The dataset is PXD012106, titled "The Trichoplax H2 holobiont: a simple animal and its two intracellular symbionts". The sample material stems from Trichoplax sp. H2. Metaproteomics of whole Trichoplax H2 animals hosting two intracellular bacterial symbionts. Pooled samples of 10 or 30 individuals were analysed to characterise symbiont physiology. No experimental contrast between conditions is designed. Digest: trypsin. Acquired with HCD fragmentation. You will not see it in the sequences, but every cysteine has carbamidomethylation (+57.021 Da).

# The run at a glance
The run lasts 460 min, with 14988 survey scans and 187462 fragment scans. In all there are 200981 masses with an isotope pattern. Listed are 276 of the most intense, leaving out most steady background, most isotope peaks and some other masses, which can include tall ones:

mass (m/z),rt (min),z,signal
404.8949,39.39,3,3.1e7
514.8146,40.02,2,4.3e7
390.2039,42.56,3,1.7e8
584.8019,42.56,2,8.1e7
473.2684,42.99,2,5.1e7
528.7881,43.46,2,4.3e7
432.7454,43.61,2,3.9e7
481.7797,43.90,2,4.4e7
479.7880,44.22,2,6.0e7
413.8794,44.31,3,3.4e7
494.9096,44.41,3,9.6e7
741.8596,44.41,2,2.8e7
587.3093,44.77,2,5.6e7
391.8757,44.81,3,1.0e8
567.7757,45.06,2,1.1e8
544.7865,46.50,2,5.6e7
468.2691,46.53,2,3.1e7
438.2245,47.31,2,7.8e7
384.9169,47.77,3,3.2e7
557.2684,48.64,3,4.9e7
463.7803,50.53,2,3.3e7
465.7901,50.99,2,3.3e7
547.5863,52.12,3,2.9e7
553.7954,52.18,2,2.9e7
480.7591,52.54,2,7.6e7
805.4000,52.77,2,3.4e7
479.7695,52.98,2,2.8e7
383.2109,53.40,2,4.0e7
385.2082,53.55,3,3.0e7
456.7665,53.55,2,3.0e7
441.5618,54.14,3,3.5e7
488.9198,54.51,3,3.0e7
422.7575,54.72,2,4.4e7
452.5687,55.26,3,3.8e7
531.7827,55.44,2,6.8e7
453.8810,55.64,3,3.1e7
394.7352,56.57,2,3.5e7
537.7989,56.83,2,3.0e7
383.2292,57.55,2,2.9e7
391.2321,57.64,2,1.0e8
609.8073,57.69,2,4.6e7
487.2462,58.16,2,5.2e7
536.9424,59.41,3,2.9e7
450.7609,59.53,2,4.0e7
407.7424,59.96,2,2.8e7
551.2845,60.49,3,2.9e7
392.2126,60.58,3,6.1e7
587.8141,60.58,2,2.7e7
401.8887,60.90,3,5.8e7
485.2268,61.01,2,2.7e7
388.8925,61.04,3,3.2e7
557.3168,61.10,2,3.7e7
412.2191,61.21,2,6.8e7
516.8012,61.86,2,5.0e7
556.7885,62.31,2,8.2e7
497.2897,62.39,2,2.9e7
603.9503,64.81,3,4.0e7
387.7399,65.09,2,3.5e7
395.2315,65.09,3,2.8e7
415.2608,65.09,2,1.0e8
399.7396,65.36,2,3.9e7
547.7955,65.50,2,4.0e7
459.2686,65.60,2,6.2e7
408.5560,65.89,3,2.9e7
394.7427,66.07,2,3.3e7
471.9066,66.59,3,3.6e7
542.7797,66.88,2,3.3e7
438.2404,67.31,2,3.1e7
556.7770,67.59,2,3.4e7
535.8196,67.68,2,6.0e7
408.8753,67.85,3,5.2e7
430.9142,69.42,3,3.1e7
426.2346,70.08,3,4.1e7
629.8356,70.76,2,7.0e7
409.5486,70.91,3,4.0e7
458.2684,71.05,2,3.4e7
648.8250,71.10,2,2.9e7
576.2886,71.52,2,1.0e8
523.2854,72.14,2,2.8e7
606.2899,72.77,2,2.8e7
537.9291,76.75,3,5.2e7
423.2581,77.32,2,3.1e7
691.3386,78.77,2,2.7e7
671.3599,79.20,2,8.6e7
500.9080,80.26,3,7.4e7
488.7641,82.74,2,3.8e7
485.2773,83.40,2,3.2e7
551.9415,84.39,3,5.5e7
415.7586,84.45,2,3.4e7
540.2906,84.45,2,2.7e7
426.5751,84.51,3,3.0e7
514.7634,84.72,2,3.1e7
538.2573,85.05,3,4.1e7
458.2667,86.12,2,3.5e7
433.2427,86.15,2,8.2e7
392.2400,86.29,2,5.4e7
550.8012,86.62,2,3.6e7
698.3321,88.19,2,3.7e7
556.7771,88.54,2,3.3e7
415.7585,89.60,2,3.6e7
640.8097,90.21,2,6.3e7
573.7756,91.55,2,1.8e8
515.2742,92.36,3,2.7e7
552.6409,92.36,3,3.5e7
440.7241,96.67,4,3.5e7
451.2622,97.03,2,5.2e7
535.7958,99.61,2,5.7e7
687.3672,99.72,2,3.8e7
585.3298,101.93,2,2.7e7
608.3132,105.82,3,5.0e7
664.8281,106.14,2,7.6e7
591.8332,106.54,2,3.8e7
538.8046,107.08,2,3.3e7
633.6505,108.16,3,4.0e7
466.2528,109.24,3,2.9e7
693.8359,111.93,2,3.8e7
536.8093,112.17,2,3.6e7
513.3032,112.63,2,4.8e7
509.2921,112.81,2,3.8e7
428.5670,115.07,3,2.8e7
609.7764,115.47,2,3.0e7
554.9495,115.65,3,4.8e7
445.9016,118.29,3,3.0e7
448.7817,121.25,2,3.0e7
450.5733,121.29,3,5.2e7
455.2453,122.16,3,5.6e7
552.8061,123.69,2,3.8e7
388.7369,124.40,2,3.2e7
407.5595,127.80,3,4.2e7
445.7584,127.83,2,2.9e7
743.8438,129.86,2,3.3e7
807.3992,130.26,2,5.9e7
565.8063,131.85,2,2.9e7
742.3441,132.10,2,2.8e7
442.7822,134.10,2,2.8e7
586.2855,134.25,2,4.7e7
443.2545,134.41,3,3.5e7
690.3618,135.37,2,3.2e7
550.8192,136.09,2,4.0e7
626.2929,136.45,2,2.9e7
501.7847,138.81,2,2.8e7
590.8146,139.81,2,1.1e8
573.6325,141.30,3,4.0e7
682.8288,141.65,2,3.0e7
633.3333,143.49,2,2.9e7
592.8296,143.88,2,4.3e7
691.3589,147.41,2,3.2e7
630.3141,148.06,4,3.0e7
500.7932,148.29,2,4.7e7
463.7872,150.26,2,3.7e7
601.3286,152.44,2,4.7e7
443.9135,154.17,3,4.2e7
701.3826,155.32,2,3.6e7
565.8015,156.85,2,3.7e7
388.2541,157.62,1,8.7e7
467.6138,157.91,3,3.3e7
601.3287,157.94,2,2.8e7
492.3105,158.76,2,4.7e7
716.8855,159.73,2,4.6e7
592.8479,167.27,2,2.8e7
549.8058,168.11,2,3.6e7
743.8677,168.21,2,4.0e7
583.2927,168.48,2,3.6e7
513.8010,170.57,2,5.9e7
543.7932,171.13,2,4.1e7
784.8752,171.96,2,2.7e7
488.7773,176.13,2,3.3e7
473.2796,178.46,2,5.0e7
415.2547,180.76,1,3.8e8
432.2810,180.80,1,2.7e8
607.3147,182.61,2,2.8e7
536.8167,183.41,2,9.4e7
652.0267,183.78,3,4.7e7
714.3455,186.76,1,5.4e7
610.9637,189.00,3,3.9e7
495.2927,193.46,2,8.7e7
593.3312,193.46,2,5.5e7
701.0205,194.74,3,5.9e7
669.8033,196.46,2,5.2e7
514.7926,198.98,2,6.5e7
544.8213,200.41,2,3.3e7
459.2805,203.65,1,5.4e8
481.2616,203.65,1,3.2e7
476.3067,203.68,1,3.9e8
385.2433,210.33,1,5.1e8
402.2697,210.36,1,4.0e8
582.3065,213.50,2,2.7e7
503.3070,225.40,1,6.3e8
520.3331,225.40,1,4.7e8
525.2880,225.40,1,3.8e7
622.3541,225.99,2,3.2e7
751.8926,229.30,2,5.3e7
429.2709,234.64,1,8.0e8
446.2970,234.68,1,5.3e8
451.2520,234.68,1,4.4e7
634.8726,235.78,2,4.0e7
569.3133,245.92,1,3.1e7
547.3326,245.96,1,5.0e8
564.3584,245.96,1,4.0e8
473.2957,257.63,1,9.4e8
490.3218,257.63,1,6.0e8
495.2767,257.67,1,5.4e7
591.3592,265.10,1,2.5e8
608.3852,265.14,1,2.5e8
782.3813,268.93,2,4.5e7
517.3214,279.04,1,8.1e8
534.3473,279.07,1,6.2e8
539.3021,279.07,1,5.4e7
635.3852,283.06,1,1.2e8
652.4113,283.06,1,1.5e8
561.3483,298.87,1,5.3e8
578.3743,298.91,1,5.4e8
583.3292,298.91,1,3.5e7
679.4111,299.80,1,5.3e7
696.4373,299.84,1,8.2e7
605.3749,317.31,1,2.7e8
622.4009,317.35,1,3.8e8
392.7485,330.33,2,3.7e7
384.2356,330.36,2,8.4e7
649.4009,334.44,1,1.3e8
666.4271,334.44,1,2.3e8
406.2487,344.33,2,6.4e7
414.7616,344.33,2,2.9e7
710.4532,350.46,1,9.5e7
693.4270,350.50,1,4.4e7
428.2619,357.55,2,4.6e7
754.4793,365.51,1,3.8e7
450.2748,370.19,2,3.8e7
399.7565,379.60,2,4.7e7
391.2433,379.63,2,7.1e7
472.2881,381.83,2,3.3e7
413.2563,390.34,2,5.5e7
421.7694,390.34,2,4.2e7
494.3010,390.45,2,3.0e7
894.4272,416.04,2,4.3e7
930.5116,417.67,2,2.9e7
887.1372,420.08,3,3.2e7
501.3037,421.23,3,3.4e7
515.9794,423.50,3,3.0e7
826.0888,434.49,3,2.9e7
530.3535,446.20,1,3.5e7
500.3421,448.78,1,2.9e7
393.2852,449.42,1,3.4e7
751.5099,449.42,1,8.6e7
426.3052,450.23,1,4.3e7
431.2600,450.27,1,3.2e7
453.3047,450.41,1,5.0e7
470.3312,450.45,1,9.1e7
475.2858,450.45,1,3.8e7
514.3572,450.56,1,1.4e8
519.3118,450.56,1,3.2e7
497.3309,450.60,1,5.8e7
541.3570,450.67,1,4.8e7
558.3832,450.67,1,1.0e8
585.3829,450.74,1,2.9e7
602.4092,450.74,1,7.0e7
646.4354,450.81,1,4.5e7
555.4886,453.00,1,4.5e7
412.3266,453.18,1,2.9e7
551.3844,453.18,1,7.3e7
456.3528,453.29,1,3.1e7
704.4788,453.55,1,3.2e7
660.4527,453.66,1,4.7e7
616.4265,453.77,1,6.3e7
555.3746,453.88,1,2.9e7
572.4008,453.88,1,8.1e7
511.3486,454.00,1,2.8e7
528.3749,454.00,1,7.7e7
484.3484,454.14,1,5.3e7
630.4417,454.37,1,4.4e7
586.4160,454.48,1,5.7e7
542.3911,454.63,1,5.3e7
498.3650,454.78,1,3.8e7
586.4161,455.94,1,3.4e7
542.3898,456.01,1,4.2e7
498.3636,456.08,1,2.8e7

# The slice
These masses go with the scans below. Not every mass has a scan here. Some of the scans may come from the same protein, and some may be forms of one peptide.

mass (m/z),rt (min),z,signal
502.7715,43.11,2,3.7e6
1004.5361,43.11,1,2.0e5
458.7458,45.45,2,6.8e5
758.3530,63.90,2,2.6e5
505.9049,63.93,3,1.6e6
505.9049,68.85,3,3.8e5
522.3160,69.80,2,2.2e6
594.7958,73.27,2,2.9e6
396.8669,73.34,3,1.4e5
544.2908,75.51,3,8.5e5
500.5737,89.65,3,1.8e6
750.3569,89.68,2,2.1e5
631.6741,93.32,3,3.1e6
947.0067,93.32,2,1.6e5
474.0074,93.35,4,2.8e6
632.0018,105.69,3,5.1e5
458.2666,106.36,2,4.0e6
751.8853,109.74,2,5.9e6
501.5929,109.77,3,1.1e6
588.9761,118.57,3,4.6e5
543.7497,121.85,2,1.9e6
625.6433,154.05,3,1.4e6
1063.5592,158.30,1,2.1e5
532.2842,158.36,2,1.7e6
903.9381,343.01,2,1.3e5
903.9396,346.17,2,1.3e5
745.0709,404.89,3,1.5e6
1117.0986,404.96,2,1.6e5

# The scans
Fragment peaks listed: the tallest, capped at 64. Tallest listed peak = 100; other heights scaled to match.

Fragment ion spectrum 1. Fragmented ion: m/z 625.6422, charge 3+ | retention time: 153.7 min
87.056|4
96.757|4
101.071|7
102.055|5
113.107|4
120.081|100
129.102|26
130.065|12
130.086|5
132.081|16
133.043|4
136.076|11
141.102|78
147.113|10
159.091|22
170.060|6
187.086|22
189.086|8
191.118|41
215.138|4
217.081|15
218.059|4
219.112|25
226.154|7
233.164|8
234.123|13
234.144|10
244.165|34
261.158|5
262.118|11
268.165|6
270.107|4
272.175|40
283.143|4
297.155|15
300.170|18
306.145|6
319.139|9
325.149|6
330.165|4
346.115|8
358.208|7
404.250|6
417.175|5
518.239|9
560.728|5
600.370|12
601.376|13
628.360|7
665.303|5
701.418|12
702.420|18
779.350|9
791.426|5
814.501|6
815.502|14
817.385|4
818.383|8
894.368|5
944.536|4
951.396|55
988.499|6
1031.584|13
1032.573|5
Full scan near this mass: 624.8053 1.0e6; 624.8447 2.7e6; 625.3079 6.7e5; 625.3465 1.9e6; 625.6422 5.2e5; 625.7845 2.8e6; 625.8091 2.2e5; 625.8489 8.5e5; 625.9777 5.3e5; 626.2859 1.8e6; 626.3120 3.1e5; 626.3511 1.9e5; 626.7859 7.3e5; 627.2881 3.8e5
Best match: EGGVFYQEKDTYLTPK
Estimated probability: 60%
Other possibilities: other, 40%
From: Uncharacterized protein (TRIADDRAFT_33763, B3SD55, Trichoplax adhaerens), if the peptide is right
Annotated peaks: 147.113: y1, 244.165: y2, 129.102: y1-18, 130.086: y1-17, 226.154: y2-18, 325.149: b4-18, 102.055: a1, 101.071: Imm-Q, 120.081: Imm-F, 136.076: Imm-Y
Probably mixed in: FASEITPVAVSK [z=2] - 219.112: b2, 234.144: y2, 306.145: b3, 404.250: y4, 600.370: y6, 701.418: y7, 814.501: y8

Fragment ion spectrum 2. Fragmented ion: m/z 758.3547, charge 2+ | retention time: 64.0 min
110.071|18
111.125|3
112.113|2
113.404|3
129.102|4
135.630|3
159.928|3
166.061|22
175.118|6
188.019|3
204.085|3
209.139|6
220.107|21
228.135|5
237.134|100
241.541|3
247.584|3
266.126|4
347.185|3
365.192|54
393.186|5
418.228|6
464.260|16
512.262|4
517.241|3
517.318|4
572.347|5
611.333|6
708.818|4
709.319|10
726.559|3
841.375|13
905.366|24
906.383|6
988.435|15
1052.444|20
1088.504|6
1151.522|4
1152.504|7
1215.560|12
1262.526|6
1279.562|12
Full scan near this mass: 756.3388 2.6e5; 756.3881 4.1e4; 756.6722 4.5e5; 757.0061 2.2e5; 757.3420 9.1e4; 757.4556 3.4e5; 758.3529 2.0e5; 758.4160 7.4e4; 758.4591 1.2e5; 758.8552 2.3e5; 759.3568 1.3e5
Best match: VHQVFPEEGNM(+15.99)GR
Estimated probability: 99%
From: Uncharacterized protein (TRIADDRAFT_33763, B3SD55, Trichoplax adhaerens)
Annotated peaks: 175.118: y1, 1052.444: y9, 1151.522: y10, 1279.562: y11, 708.818: y12^2, 237.134: b2, 365.192: b3, 464.260: b4, 611.333: b5, 841.375: y8-64, 347.185: b3-18, 209.139: a2, 228.135: QV internal, 266.126: HQ internal, 512.262: HQVF internal, 110.071: Imm-H

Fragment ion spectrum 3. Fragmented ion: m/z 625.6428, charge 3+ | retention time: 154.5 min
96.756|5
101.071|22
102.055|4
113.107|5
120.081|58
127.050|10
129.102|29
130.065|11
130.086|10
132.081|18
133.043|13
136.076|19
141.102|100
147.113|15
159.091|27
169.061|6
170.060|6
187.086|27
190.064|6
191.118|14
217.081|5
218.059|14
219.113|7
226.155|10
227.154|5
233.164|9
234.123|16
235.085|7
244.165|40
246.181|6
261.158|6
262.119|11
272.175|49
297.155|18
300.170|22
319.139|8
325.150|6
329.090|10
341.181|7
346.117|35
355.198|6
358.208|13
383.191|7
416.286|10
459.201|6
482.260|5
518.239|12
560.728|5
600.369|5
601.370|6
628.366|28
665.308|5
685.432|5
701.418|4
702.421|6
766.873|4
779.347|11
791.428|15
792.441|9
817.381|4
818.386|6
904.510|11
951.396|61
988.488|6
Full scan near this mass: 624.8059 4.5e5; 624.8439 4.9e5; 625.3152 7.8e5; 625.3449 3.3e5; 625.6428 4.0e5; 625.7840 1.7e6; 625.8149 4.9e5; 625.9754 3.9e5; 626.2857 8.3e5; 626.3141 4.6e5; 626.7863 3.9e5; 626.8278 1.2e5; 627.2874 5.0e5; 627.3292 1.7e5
Best match: EGGVFYQEKDTYLTPK
Estimated probability: 60%
Other possibilities: other, 40%
From: Uncharacterized protein (TRIADDRAFT_33763, B3SD55, Trichoplax adhaerens), if the peptide is right
Annotated peaks: 147.113: y1, 244.165: y2, 766.873: y12^2, 129.102: y1-18, 130.086: y1-17, 226.155: y2-18, 169.061: b2-18, 325.150: b4-18, 102.055: a1, 101.071: Imm-Q, 120.081: Imm-F, 136.076: Imm-Y
Probably mixed in: CGQLYPDGLVK [z=2] - 218.059: b2, 246.181: y2, 346.117: b3, 416.286: y4, 459.201: b4, 628.366: y6, 791.428: y7, 904.510: y8

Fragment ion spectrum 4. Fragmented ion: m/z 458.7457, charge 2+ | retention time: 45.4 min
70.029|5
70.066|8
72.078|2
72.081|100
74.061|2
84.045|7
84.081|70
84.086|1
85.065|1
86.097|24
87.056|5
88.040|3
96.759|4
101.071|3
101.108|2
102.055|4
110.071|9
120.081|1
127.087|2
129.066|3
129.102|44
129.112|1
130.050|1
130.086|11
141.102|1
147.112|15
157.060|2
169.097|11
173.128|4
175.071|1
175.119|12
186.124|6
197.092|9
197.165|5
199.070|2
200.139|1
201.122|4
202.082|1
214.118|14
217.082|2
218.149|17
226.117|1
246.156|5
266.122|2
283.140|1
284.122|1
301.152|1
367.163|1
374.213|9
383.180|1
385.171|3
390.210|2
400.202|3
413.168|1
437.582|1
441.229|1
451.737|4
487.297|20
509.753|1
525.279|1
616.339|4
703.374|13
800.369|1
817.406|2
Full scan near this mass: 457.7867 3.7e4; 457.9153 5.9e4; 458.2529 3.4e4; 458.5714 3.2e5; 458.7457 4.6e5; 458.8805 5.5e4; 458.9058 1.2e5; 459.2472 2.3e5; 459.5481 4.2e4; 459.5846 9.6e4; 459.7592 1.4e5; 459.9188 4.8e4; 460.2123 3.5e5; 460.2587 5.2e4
Best match: VNSELQAR
Estimated probability: 99%
From: Uncharacterized protein (TRIADDRAFT_33763, B3SD55, Trichoplax adhaerens)
Annotated peaks: 175.119: y1, 246.156: y2, 374.213: y3, 487.297: y4, 616.339: y5, 703.374: y6, 817.406: y7, 214.118: b2, 301.152: b3, 400.202: y7-18^2, 197.092: b2-17, 283.140: b3-18, 284.122: b3-17, 413.168: b4-17, 186.124: a2, 199.070: SE-18 internal, 202.082: NS internal, 217.082: SE internal, 72.081: Imm-V, 84.045: Imm-E-18, 86.097: Imm-L/I, 87.056: Imm-N, 101.071: Imm-Q, 102.055: Imm-E, 129.112: Imm-R

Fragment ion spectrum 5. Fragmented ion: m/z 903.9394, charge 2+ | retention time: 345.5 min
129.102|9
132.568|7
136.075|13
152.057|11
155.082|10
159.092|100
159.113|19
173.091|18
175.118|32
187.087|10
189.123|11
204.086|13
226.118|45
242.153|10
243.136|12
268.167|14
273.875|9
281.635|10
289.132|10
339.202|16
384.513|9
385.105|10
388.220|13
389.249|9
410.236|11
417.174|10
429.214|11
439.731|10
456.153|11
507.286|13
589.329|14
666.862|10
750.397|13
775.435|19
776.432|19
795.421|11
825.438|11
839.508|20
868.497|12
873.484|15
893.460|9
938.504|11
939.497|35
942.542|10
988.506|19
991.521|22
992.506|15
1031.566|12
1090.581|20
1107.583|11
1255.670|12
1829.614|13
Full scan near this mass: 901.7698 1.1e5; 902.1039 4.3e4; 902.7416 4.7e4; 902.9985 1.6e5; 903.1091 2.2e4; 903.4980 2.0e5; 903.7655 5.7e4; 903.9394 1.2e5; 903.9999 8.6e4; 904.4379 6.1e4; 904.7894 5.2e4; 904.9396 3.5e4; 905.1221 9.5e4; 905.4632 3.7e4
Best match: ELWFNEDANVAETLR
Estimated probability: 99%
From: Uncharacterized protein (TRIADDRAFT_33763, B3SD55, Trichoplax adhaerens)
Annotated peaks: 175.118: y1, 389.249: y3, 589.329: y5, 873.484: y8, 988.506: y9, 243.136: b2, 429.214: b3, 159.092: Imm-W

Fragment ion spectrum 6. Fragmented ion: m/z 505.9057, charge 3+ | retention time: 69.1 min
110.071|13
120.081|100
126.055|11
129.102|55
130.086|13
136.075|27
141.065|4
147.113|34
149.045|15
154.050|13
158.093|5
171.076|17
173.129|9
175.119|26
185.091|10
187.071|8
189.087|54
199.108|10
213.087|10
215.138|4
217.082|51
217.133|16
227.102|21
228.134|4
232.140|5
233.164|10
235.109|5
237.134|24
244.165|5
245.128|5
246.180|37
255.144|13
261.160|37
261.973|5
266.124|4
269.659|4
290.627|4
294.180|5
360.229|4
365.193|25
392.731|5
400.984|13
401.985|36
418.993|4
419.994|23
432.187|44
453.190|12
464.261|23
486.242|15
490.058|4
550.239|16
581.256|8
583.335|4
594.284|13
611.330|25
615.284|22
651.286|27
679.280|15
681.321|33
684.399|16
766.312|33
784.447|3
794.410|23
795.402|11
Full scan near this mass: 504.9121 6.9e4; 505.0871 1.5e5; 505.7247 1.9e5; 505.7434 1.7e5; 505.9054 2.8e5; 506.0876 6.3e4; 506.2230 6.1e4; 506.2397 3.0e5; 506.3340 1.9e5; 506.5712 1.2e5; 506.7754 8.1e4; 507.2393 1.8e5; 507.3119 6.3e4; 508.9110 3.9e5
Same neutral mass as scan 2, in a different charge state, but 5 min later. Shared peaks include that scan's b2, b3, b4, b5 and y1.
Best match: VHQVFPEEGNM(+15.99)GR
Estimated probability: 99%
From: Uncharacterized protein (TRIADDRAFT_33763, B3SD55, Trichoplax adhaerens)
Annotated peaks: 175.119: y1, 232.140: y2, 550.239: y5, 679.280: y6, 453.190: y8^2, 237.134: b2, 365.193: b3, 464.261: b4, 611.330: b5, 158.093: y1-17, 486.242: y5-64, 615.284: y6-64, 583.335: a5, 110.071: Imm-H, 120.081: Imm-F

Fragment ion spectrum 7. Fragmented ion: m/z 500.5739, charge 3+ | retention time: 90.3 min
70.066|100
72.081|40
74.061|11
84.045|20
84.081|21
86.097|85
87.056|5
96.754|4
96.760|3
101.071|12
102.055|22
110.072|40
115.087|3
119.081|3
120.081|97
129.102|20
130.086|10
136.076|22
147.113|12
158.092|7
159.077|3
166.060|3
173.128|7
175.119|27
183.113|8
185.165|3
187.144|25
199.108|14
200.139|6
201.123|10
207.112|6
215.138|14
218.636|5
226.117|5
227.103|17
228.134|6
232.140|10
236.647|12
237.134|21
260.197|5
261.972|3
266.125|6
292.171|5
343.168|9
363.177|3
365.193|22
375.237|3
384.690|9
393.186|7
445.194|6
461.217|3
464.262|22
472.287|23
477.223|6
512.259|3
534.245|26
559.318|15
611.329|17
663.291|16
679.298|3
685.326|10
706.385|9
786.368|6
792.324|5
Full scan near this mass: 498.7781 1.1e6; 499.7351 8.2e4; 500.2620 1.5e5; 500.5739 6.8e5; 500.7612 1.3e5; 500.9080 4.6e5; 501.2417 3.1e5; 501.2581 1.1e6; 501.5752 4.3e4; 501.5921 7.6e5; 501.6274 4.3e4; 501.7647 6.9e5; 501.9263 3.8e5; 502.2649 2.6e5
Relative to scan 2, the neutral mass is about 15.99 Da lighter. The peaks in common include scan 2's b2, b3, b4, b5 and y1.
Best match: VHQVFPEEGNMGR
Estimated probability: 99%
From: Uncharacterized protein (TRIADDRAFT_33763, B3SD55, Trichoplax adhaerens)
Annotated peaks: 175.119: y1, 232.140: y2, 363.177: y3, 477.223: y4, 534.245: y5, 663.291: y6, 792.324: y7, 445.194: y8^2, 237.134: b2, 365.193: b3, 464.262: b4, 611.329: b5, 158.092: y1-17, 199.108: PE-28 internal, 200.139: QV-28 internal, 227.103: PE internal, 228.134: QV internal, 266.125: HQ internal, 512.259: HQVF internal, 70.066: Imm-P, 72.081: Imm-V, 84.045: Imm-E-18, 87.056: Imm-N, 101.071: Imm-Q, 102.055: Imm-E, 110.072: Imm-H, 120.081: Imm-F

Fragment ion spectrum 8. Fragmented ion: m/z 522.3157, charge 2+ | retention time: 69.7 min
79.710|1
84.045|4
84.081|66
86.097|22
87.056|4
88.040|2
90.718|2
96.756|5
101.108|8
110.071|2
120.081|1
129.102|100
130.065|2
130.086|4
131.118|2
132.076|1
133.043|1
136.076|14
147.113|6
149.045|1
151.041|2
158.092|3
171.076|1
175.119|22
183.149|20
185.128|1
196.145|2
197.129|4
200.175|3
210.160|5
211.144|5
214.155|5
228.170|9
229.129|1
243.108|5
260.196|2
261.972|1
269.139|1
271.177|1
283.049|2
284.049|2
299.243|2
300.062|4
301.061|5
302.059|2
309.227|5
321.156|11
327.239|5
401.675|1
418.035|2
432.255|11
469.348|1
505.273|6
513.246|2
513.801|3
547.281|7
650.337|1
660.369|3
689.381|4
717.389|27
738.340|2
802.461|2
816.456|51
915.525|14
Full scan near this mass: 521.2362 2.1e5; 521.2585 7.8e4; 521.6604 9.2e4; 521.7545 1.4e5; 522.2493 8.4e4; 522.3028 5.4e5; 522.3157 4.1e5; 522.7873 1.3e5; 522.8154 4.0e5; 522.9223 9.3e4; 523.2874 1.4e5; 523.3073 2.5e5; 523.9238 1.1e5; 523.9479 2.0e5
Best match: KVVGIDSVAR
Estimated probability: 99%
From: Uncharacterized protein (TRIADDRAFT_33763, B3SD55, Trichoplax adhaerens)
Annotated peaks: 175.119: y1, 432.255: y4, 547.281: y5, 660.369: y6, 717.389: y7, 816.456: y8, 915.525: y9, 228.170: b2, 327.239: b3, 158.092: y1-17, 229.129: y2-17, 210.160: b2-18, 211.144: b2-17, 309.227: b3-18, 101.108: a1, 200.175: a2, 299.243: a3, 513.801: prec-17^2, 84.081: Imm-K-17, 86.097: Imm-L/I, 88.040: Imm-D

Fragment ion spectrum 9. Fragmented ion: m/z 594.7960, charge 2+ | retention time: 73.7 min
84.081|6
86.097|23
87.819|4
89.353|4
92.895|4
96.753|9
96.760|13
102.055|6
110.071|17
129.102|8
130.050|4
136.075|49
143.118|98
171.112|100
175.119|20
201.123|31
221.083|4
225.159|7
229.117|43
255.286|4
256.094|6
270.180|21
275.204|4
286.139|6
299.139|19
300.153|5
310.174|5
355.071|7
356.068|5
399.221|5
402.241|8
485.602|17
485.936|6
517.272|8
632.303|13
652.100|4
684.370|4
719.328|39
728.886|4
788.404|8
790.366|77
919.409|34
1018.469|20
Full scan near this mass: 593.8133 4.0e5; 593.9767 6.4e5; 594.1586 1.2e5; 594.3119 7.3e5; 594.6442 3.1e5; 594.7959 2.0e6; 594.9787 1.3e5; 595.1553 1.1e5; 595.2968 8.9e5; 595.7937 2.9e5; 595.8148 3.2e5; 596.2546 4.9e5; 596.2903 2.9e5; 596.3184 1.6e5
Best match: AVVEASDDNIR
Estimated probability: 99%
From: Uncharacterized protein (TRIADDRAFT_33763, B3SD55, Trichoplax adhaerens)
Annotated peaks: 175.119: y1, 402.241: y3, 517.272: y4, 632.303: y5, 719.328: y6, 790.366: y7, 919.409: y8, 1018.469: y9, 171.112: b2, 270.180: b3, 399.221: b4, 143.118: a2, 201.123: VE-28 internal, 229.117: VE internal, 300.153: VEA internal, 86.097: Imm-L/I, 102.055: Imm-E

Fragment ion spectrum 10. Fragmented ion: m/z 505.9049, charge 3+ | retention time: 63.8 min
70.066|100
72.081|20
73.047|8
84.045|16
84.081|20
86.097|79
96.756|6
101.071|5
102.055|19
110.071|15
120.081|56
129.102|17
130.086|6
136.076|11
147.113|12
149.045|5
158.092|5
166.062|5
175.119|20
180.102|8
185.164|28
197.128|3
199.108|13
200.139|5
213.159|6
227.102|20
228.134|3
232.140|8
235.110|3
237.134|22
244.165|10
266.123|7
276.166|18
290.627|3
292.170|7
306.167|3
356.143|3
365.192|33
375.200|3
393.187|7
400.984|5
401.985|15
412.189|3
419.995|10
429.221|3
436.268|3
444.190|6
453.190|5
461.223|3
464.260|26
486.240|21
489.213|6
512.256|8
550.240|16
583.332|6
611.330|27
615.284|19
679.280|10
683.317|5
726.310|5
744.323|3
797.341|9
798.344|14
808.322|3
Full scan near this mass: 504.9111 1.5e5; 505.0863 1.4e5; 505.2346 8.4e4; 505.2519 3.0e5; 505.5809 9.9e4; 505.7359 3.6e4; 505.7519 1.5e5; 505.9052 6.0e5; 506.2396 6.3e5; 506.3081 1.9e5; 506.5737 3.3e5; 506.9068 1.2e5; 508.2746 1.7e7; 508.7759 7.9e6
Same neutral mass as scan 2, in a different charge state and at about the same time. Recurring here: scan 2's b2, b3, b4, b5 and y1.
Best match: VHQVFPEEGNM(+15.99)GR
Estimated probability: 99%
From: Uncharacterized protein (TRIADDRAFT_33763, B3SD55, Trichoplax adhaerens)
Annotated peaks: 175.119: y1, 232.140: y2, 550.240: y5, 679.280: y6, 808.322: y7, 453.190: y8^2, 237.134: b2, 365.192: b3, 464.260: b4, 611.330: b5, 306.167: b5^2, 158.092: y1-17, 429.221: y4-64, 486.240: y5-64, 615.284: y6-64, 744.323: y7-64, 444.190: y8-18^2, 436.268: a4, 583.332: a5, 199.108: PE-28 internal, 200.139: QV-28 internal, 227.102: PE internal, 228.134: QV internal, 266.123: HQ internal, 356.143: PEE internal, 375.200: QVF internal, 70.066: Imm-P, 72.081: Imm-V, 84.045: Imm-E-18, 101.071: Imm-Q, 102.055: Imm-E, 110.071: Imm-H, 120.081: Imm-F

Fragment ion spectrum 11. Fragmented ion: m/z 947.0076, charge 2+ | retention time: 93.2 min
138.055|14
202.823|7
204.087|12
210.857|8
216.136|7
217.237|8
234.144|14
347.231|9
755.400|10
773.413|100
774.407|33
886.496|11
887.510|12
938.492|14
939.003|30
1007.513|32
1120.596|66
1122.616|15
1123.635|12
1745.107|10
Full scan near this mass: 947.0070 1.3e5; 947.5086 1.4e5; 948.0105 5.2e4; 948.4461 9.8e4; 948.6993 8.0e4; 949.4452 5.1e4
Best match: KVEEEGVHVIPNNTISK
Estimated probability: 90%
From: Uncharacterized protein (TRIADDRAFT_33763, B3SD55, Trichoplax adhaerens)
Annotated peaks: 234.144: y2, 347.231: y3, 773.413: y7, 886.496: y8, 1122.616: y10, 1007.513: b9, 1120.596: b10, 216.136: y2-18, 755.400: y7-18, 938.492: prec-17^2

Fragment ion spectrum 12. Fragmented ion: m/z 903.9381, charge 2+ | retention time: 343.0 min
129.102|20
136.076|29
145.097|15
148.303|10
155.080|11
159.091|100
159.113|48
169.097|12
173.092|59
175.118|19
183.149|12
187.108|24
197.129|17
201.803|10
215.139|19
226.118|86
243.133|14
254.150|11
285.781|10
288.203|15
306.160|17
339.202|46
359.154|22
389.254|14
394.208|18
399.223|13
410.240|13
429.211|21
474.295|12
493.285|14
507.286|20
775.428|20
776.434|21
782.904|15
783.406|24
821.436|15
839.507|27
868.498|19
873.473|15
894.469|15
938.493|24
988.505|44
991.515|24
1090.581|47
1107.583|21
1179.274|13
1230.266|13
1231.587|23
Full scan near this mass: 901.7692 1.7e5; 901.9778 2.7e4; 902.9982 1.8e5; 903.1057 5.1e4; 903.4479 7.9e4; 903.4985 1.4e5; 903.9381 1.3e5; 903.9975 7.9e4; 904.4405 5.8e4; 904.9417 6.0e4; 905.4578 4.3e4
The same precursor as scan 5, but 2 min earlier. Recurring here: scan 5's b2, b3, y1, y3, y8 and y9.
Best match: ELWFNEDANVAETLR
Estimated probability: 99%
From: Uncharacterized protein (TRIADDRAFT_33763, B3SD55, Trichoplax adhaerens)
Annotated peaks: 175.118: y1, 288.203: y2, 389.254: y3, 873.473: y8, 988.505: y9, 1231.587: y11, 243.133: b2, 429.211: b3, 215.139: a2, 159.091: Imm-W

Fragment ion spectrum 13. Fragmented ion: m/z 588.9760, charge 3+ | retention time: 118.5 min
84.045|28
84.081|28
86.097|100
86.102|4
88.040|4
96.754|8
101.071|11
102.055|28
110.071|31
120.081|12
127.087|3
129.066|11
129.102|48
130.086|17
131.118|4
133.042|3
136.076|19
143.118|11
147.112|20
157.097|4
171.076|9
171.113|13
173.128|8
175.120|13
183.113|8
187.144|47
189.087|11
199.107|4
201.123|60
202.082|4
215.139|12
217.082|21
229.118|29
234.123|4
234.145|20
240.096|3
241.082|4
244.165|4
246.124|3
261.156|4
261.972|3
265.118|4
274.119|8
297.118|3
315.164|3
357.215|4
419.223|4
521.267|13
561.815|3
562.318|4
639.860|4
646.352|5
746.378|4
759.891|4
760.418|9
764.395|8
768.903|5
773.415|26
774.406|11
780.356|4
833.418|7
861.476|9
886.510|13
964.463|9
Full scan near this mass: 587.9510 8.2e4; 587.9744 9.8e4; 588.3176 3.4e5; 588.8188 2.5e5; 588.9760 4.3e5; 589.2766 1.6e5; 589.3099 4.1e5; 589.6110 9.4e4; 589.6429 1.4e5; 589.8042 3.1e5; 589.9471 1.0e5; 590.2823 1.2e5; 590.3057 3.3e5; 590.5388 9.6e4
Best match: VEEEGVHVIPNNTISK
Estimated probability: 99%
From: Uncharacterized protein (TRIADDRAFT_33763, B3SD55, Trichoplax adhaerens)
Annotated peaks: 147.112: y1, 234.145: y2, 562.318: y5, 773.415: y7, 561.815: y10^2, 639.860: y12^2, 768.903: y14^2, 833.418: y15^2, 229.118: b2, 780.356: b7, 129.102: y1-18, 130.086: y1-17, 759.891: y14-18^2, 201.123: a2, 157.097: GV internal, 187.144: TI-28 internal, 215.139: TI internal, 84.045: Imm-E-18, 84.081: Imm-K-17, 86.097: Imm-L/I, 102.055: Imm-E, 110.071: Imm-H

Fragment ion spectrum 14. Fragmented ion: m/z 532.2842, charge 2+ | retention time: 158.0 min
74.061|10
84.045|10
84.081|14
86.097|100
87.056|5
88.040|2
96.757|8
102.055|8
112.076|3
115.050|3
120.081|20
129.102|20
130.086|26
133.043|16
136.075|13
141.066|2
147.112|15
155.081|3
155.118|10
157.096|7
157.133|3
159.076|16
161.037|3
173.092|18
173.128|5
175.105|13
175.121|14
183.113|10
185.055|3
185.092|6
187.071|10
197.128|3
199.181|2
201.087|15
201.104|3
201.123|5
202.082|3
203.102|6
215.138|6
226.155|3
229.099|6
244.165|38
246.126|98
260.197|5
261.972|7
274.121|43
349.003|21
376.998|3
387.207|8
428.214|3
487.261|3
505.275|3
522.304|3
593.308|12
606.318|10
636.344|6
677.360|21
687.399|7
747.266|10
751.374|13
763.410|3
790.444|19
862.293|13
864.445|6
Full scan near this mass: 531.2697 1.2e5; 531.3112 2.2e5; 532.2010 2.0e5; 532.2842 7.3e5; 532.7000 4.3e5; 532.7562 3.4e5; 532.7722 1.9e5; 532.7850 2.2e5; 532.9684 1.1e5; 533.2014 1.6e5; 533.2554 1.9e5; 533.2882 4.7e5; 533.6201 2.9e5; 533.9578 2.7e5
Best match: CLIATGGFPK
Estimated probability: 99%
From: Uncharacterized protein (TRIADDRAFT_33763, B3SD55, Trichoplax adhaerens)
Annotated peaks: 147.112: y1, 244.165: y2, 505.275: y5, 606.318: y6, 677.360: y7, 790.444: y8, 274.121: b2, 387.207: b3, 129.102: y1-18, 130.086: y1-17, 226.155: y2-18, 133.043: a1, 246.126: a2, 87.056: GG-28 internal, 115.050: GG internal, 141.066: TG-18 internal, 155.081: AT-18 internal, 159.076: TG internal, 173.092: AT internal, 74.061: Imm-T, 84.081: Imm-K-17, 86.097: Imm-L/I, 120.081: Imm-F

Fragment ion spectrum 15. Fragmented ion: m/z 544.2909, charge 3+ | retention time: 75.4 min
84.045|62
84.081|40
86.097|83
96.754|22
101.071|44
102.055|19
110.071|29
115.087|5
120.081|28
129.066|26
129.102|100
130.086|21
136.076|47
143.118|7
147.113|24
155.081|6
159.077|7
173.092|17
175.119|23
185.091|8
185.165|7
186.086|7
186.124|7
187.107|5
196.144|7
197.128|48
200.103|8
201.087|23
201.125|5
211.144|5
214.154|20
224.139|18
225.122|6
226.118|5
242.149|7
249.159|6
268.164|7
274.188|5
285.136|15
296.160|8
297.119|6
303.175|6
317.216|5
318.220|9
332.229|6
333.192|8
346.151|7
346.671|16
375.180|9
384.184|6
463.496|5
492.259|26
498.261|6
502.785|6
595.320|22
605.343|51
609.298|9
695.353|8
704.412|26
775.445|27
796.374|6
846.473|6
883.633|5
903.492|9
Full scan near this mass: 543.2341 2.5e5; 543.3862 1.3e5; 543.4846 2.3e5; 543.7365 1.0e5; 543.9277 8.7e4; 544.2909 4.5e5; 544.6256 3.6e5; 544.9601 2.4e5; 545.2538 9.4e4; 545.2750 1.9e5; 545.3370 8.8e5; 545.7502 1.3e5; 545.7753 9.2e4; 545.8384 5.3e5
Best match: QLAEGQTGAAVICGKK
Estimated probability: 99%
From: Uncharacterized protein (TRIADDRAFT_33763, B3SD55, Trichoplax adhaerens)
Annotated peaks: 147.113: y1, 332.229: y3, 492.259: y4, 605.343: y5, 303.175: y5^2, 704.412: y6, 775.445: y7, 502.785: y10^2, 595.320: y12^2, 695.353: y14^2, 242.149: b2, 129.102: y1-18, 130.086: y1-17, 224.139: b2-18, 225.122: b2-17, 296.160: b3-17, 609.298: b6-18, 101.071: a1, 214.154: a2, 200.103: GAA internal, 346.151: CGK internal, 84.045: Imm-E-18, 84.081: Imm-K-17, 86.097: Imm-L/I, 102.055: Imm-E

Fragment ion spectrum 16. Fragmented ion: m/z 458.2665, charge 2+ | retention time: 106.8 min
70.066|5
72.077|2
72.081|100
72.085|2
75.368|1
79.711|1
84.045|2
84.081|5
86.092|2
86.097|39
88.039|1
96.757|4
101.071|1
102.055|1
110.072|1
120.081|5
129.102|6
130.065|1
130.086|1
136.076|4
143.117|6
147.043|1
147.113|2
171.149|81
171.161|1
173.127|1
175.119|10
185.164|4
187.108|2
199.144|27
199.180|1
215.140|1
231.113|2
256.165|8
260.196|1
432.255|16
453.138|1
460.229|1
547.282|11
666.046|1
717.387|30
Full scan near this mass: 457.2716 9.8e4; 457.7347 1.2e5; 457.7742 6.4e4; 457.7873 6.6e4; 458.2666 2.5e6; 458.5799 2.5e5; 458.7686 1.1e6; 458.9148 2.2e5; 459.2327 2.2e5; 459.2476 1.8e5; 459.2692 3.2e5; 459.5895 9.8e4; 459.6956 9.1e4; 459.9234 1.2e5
Against scan 8, the neutral mass is about 128.10 Da lighter. Shared peaks include scan 8's y1, y4, y5 and y7. Moved by the same mass: scan 8's b3 to 199.144 (b2 here).
Best match: VVGIDSVAR
Estimated probability: 99%
From: Uncharacterized protein (TRIADDRAFT_33763, B3SD55, Trichoplax adhaerens)
Annotated peaks: 175.119: y1, 432.255: y4, 547.282: y5, 717.387: y7, 199.144: b2, 256.165: b3, 171.149: a2, 187.108: SV internal, 72.081: Imm-V, 86.097: Imm-L/I, 88.039: Imm-D

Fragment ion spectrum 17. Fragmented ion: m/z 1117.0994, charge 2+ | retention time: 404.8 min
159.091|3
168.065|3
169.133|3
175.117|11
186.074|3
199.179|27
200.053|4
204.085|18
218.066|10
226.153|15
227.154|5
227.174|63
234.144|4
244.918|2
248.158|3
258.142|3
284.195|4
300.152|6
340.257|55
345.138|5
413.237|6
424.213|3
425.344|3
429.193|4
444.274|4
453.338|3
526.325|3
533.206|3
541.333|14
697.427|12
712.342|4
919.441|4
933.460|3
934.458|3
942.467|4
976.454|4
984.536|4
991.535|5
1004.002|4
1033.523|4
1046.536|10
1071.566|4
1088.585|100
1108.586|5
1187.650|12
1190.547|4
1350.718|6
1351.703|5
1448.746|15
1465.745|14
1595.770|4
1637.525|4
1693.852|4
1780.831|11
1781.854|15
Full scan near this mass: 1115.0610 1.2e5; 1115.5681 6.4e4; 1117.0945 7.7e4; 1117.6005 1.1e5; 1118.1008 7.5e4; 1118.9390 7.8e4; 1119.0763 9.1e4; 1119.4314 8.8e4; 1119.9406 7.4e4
Best match: ILLIGEEDYVPYMRPPLSK
Estimated probability: 99%
From: Uncharacterized protein (TRIADDRAFT_33763, B3SD55, Trichoplax adhaerens)
Annotated peaks: 234.144: y2, 444.274: y4, 541.333: y5, 697.427: y6, 991.535: y8, 1088.585: y9, 1187.650: y10, 1350.718: y11, 1465.745: y12, 1780.831: y15, 1004.002: y17^2, 227.174: b2, 340.257: b3, 453.338: b4, 1046.536: b9, 1071.566: y9-17, 199.179: a2, 425.344: a4, 1108.586: prec-17^2, 284.195: LIG internal, 300.152: IGE internal, 413.237: LIGE internal, 429.193: IGEE internal

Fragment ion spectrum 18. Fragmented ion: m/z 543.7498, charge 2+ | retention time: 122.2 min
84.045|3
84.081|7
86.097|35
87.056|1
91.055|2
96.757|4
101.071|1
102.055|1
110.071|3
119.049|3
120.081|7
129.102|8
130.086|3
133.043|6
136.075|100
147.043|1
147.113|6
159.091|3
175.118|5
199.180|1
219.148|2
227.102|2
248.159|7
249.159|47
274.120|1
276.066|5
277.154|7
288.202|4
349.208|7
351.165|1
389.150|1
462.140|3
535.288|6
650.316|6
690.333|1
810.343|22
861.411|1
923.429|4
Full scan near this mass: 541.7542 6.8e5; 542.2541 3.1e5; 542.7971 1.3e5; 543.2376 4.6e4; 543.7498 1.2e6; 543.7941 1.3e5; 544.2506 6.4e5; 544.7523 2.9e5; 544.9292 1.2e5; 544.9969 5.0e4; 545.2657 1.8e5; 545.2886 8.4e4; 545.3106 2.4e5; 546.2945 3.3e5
Best match: YLCDWTTK
Estimated probability: 99%
From: Uncharacterized protein (TRIADDRAFT_33763, B3SD55, Trichoplax adhaerens)
Annotated peaks: 147.113: y1, 248.159: y2, 349.208: y3, 535.288: y4, 650.316: y5, 810.343: y6, 923.429: y7, 277.154: b2, 129.102: y1-18, 130.086: y1-17, 249.159: a2, 274.120: LC internal, 276.066: CD internal, 389.150: LCD internal, 84.081: Imm-K-17, 86.097: Imm-L/I, 133.043: Imm-C(cam), 136.075: Imm-Y, 159.091: Imm-W

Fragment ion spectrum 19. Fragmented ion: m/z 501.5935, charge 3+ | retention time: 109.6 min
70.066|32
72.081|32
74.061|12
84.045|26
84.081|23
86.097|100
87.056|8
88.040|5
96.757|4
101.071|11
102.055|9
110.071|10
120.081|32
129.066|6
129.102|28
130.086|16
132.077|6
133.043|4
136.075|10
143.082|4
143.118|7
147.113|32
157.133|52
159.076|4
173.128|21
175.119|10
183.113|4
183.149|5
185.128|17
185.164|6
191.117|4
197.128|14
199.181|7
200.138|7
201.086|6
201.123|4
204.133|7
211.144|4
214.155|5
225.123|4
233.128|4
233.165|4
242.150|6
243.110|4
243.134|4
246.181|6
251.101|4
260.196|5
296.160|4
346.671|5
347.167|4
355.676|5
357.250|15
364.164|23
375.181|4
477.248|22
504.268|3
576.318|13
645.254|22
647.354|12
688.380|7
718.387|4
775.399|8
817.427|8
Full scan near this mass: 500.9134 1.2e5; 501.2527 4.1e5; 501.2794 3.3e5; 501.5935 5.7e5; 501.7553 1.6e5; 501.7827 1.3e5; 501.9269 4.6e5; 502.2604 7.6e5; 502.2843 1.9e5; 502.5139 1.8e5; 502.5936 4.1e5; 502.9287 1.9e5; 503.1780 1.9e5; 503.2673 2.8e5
Relative to scan 15, this peptide measures about 128.09 Da lighter. The peaks in common include that scan's b2 and y1. Shifted by that mass: that scan's y3 to 204.133 (y2 here), y4 to 364.164 (y3 here), y5 to 477.248 (y4 here), y6 to 576.318 (y5 here), y7 to 647.354 (y6 here).
Best match: QLAEGQTGAAVICGK
Estimated probability: 99%
From: Uncharacterized protein (TRIADDRAFT_33763, B3SD55, Trichoplax adhaerens)
Annotated peaks: 147.113: y1, 74.061: y1^2, 204.133: y2, 364.164: y3, 477.248: y4, 576.318: y5, 647.354: y6, 718.387: y7, 242.150: b2, 129.102: y1-18, 130.086: y1-17, 225.123: b2-17, 296.160: b3-17, 101.071: a1, 214.155: a2, 72.081: Imm-V, 84.045: Imm-E-18, 84.081: Imm-K-17, 86.097: Imm-L/I, 102.055: Imm-E, 133.043: Imm-C(cam)

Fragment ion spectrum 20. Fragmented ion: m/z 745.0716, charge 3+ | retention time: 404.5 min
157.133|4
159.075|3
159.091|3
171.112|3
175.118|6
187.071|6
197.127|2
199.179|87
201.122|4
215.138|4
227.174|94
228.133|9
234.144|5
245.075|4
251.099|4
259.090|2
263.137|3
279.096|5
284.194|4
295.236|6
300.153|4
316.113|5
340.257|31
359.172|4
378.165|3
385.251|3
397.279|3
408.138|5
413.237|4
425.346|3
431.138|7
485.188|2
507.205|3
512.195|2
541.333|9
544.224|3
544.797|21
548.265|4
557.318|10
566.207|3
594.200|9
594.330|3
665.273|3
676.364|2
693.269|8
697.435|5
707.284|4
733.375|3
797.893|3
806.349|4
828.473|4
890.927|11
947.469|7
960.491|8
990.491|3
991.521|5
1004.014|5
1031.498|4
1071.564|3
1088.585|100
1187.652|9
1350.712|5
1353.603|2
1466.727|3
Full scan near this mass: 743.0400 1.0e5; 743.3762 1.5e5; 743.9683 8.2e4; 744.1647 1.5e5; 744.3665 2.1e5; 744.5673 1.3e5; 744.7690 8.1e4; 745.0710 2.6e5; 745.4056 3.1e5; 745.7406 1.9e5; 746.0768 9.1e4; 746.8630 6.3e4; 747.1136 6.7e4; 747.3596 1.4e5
The same neutral mass as scan 17, at another charge and at about the same time. The peaks in common include that scan's b3, y2, y5, y6, y9, y10, y11 and y17^2.
Best match: ILLIGEEDYVPYMRPPLSK
Estimated probability: 99%
From: Uncharacterized protein (TRIADDRAFT_33763, B3SD55, Trichoplax adhaerens)
Annotated peaks: 234.144: y2, 541.333: y5, 697.435: y6, 828.473: y7, 1088.585: y9, 544.797: y9^2, 1187.652: y10, 594.330: y10^2, 1350.712: y11, 733.375: y12^2, 797.893: y13^2, 890.927: y15^2, 947.469: y16^2, 1004.014: y17^2, 227.174: b2, 340.257: b3, 1071.564: y9-17, 199.179: a2, 159.075: GE-28 internal, 171.112: IG internal, 187.071: GE internal, 197.127: VP internal, 201.122: LS internal, 245.075: ED internal, 251.099: DY-28 internal, 259.090: EE internal, 263.137: YV internal, 279.096: DY internal, 284.194: LIG internal, 300.153: IGE internal, 316.113: GEE internal, 378.165: DYV internal, 397.279: LLIG internal, 408.138: EDY internal, 413.237: LIGE internal, 431.138: GEED internal, 507.205: EDYV internal, 548.265: PYMR internal

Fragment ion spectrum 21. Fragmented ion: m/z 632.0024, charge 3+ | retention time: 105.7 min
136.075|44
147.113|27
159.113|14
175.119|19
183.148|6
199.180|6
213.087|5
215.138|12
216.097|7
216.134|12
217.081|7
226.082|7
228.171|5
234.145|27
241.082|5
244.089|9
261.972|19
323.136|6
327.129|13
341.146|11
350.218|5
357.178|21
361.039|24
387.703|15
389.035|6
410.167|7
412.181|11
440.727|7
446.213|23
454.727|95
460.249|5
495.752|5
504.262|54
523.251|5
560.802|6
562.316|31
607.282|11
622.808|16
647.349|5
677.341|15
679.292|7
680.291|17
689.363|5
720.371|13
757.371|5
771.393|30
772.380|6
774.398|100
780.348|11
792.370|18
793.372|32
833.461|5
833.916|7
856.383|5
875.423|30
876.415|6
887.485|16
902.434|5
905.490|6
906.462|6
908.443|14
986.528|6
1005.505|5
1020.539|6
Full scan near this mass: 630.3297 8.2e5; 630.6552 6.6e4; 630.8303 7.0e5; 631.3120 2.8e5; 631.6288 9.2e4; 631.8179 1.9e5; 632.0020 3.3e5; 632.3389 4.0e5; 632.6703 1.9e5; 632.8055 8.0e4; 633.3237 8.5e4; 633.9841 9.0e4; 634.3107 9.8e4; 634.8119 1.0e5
Compared with scan 11, the neutral mass is about 0.98 Da heavier. Recurring here: scan 11's y2. Moved by the same mass: that scan's y7 to 774.398, y8 to 887.485.
Best match: KVEEEGVHVIPN(+0.98)NTISK
Estimated probability: 70%
Other possibilities: KVEEEGVHVIPNN(+0.98)TISK, 30%
Positional isomers that this scan does not fully resolve.
From: Uncharacterized protein (TRIADDRAFT_33763, B3SD55, Trichoplax adhaerens)
Annotated peaks (best match): 147.113: y1, 234.145: y2, 562.316: y5, 677.341: y6, 774.398: y7, 387.703: y7^2, 887.485: y8, 833.916: y15^2, 228.171: b2, 771.393: b7, 908.443: b8, 454.727: b8^2, 504.262: b9^2, 560.802: b10^2, 216.134: y2-18, 757.371: y7-17, 446.213: b8-17^2, 495.752: b9-17^2, 213.087: PN(+0.98) internal, 215.138: TI internal, 216.097: NT internal, 327.129: PN(+0.98)N internal, 350.218: HVI internal

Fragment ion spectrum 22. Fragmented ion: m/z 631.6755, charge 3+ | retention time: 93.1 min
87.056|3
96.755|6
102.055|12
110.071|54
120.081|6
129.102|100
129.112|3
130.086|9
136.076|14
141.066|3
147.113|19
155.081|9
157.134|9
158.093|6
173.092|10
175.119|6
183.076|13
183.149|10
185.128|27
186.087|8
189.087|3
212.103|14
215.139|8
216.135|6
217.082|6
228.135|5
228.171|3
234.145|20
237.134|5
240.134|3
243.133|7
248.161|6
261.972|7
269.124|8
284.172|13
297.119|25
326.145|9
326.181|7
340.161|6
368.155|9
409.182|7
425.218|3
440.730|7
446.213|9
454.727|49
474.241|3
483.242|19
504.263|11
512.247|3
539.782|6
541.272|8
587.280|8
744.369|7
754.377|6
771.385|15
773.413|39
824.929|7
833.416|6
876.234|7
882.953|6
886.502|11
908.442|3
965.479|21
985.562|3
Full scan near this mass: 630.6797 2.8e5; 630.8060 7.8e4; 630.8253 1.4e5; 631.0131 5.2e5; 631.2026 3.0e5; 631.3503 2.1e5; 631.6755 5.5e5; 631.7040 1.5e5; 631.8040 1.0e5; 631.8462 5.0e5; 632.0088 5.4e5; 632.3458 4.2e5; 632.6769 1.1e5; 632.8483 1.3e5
The same neutral mass as scan 11, in a different charge state and at about the same time. Shared peaks include that scan's y2, y7 and y8.
Best match: KVEEEGVHVIPNNTISK
Estimated probability: 99%
From: Uncharacterized protein (TRIADDRAFT_33763, B3SD55, Trichoplax adhaerens)
Annotated peaks: 147.113: y1, 234.145: y2, 773.413: y7, 886.502: y8, 985.562: y9, 833.416: y15^2, 882.953: y16^2, 228.171: b2, 771.385: b7, 908.442: b8, 454.727: b8^2, 504.263: b9^2, 129.102: y1-18, 130.086: y1-17, 216.135: y2-18, 446.213: b8-17^2, 326.145: PNN internal, 87.056: Imm-N, 102.055: Imm-E, 110.071: Imm-H

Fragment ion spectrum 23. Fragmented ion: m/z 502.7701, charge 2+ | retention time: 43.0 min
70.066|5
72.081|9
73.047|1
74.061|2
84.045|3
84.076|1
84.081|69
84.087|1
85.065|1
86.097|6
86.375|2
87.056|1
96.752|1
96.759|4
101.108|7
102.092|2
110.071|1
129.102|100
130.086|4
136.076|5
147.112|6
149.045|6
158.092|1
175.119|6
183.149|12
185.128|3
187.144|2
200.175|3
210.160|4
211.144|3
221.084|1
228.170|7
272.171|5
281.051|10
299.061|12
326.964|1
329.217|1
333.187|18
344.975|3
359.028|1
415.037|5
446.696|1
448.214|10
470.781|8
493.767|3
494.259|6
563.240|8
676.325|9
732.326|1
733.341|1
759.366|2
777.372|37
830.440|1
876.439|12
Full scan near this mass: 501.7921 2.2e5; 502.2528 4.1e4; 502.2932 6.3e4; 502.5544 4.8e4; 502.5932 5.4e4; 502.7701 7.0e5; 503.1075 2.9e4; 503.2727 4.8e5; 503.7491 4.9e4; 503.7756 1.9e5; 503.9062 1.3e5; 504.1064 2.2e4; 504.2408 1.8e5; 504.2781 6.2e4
Best match: KVTLDDGTR
Estimated probability: 99%
From: Uncharacterized protein (TRIADDRAFT_33763, B3SD55, Trichoplax adhaerens)
Annotated peaks: 175.119: y1, 333.187: y3, 448.214: y4, 563.240: y5, 676.325: y6, 777.372: y7, 876.439: y8, 228.170: b2, 329.217: b3, 158.092: y1-17, 759.366: y7-18, 210.160: b2-18, 211.144: b2-17, 101.108: a1, 200.175: a2, 493.767: prec-18^2, 494.259: prec-17^2, 72.081: Imm-V, 74.061: Imm-T, 84.081: Imm-K-17, 86.097: Imm-L/I

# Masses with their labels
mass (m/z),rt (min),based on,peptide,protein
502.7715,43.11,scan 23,KVTLDDGTR,Uncharacterized protein (B3SD55)
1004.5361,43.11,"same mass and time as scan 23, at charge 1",KVTLDDGTR,Uncharacterized protein (B3SD55)
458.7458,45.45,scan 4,VNSELQAR,Uncharacterized protein (B3SD55)
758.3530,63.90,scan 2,VHQVFPEEGNM(+15.99)GR,Uncharacterized protein (B3SD55)
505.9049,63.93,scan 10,VHQVFPEEGNM(+15.99)GR,Uncharacterized protein (B3SD55)
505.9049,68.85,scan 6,VHQVFPEEGNM(+15.99)GR,Uncharacterized protein (B3SD55)
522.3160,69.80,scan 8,KVVGIDSVAR,Uncharacterized protein (B3SD55)
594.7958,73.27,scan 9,AVVEASDDNIR,Uncharacterized protein (B3SD55)
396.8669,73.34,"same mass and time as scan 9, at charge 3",AVVEASDDNIR,Uncharacterized protein (B3SD55)
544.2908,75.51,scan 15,QLAEGQTGAAVICGKK,Uncharacterized protein (B3SD55)
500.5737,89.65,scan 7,VHQVFPEEGNMGR,Uncharacterized protein (B3SD55)
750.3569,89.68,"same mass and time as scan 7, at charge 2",VHQVFPEEGNMGR,Uncharacterized protein (B3SD55)
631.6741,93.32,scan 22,KVEEEGVHVIPNNTISK,Uncharacterized protein (B3SD55)
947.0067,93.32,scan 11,KVEEEGVHVIPNNTISK,Uncharacterized protein (B3SD55)
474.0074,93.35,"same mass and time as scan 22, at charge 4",KVEEEGVHVIPNNTISK,Uncharacterized protein (B3SD55)
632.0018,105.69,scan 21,KVEEEGVHVIPN(+0.98)NTISK (site uncertain),Uncharacterized protein (B3SD55)
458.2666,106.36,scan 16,VVGIDSVAR,Uncharacterized protein (B3SD55)
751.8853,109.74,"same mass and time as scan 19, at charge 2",QLAEGQTGAAVICGK,Uncharacterized protein (B3SD55)
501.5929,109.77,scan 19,QLAEGQTGAAVICGK,Uncharacterized protein (B3SD55)
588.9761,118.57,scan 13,VEEEGVHVIPNNTISK,Uncharacterized protein (B3SD55)
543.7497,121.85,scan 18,YLCDWTTK,Uncharacterized protein (B3SD55)
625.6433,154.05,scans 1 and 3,EGGVFYQEKDTYLTPK (uncertain),"Uncharacterized protein (B3SD55), if the peptide is right"
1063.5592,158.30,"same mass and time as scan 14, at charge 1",CLIATGGFPK,Uncharacterized protein (B3SD55)
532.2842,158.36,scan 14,CLIATGGFPK,Uncharacterized protein (B3SD55)
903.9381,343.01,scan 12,ELWFNEDANVAETLR,Uncharacterized protein (B3SD55)
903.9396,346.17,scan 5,ELWFNEDANVAETLR,Uncharacterized protein (B3SD55)
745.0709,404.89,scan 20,ILLIGEEDYVPYMRPPLSK,Uncharacterized protein (B3SD55)
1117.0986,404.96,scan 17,ILLIGEEDYVPYMRPPLSK,Uncharacterized protein (B3SD55)

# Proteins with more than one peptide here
- Scans 2, 4, 5, 6, 7, 8, 9, 10, 11, 12, 13, 14, 15, 16, 17, 18, 19, 20, 21, 22 and 23: 14 peptides of Uncharacterized protein (TRIADDRAFT_33763, B3SD55, Trichoplax adhaerens). These scans cover residues 54-87, 111-144, 150-159, 224-236, 241-265, 317-324 and 413-423 of its 509 residues. Scans 1 and 3 may belong here too.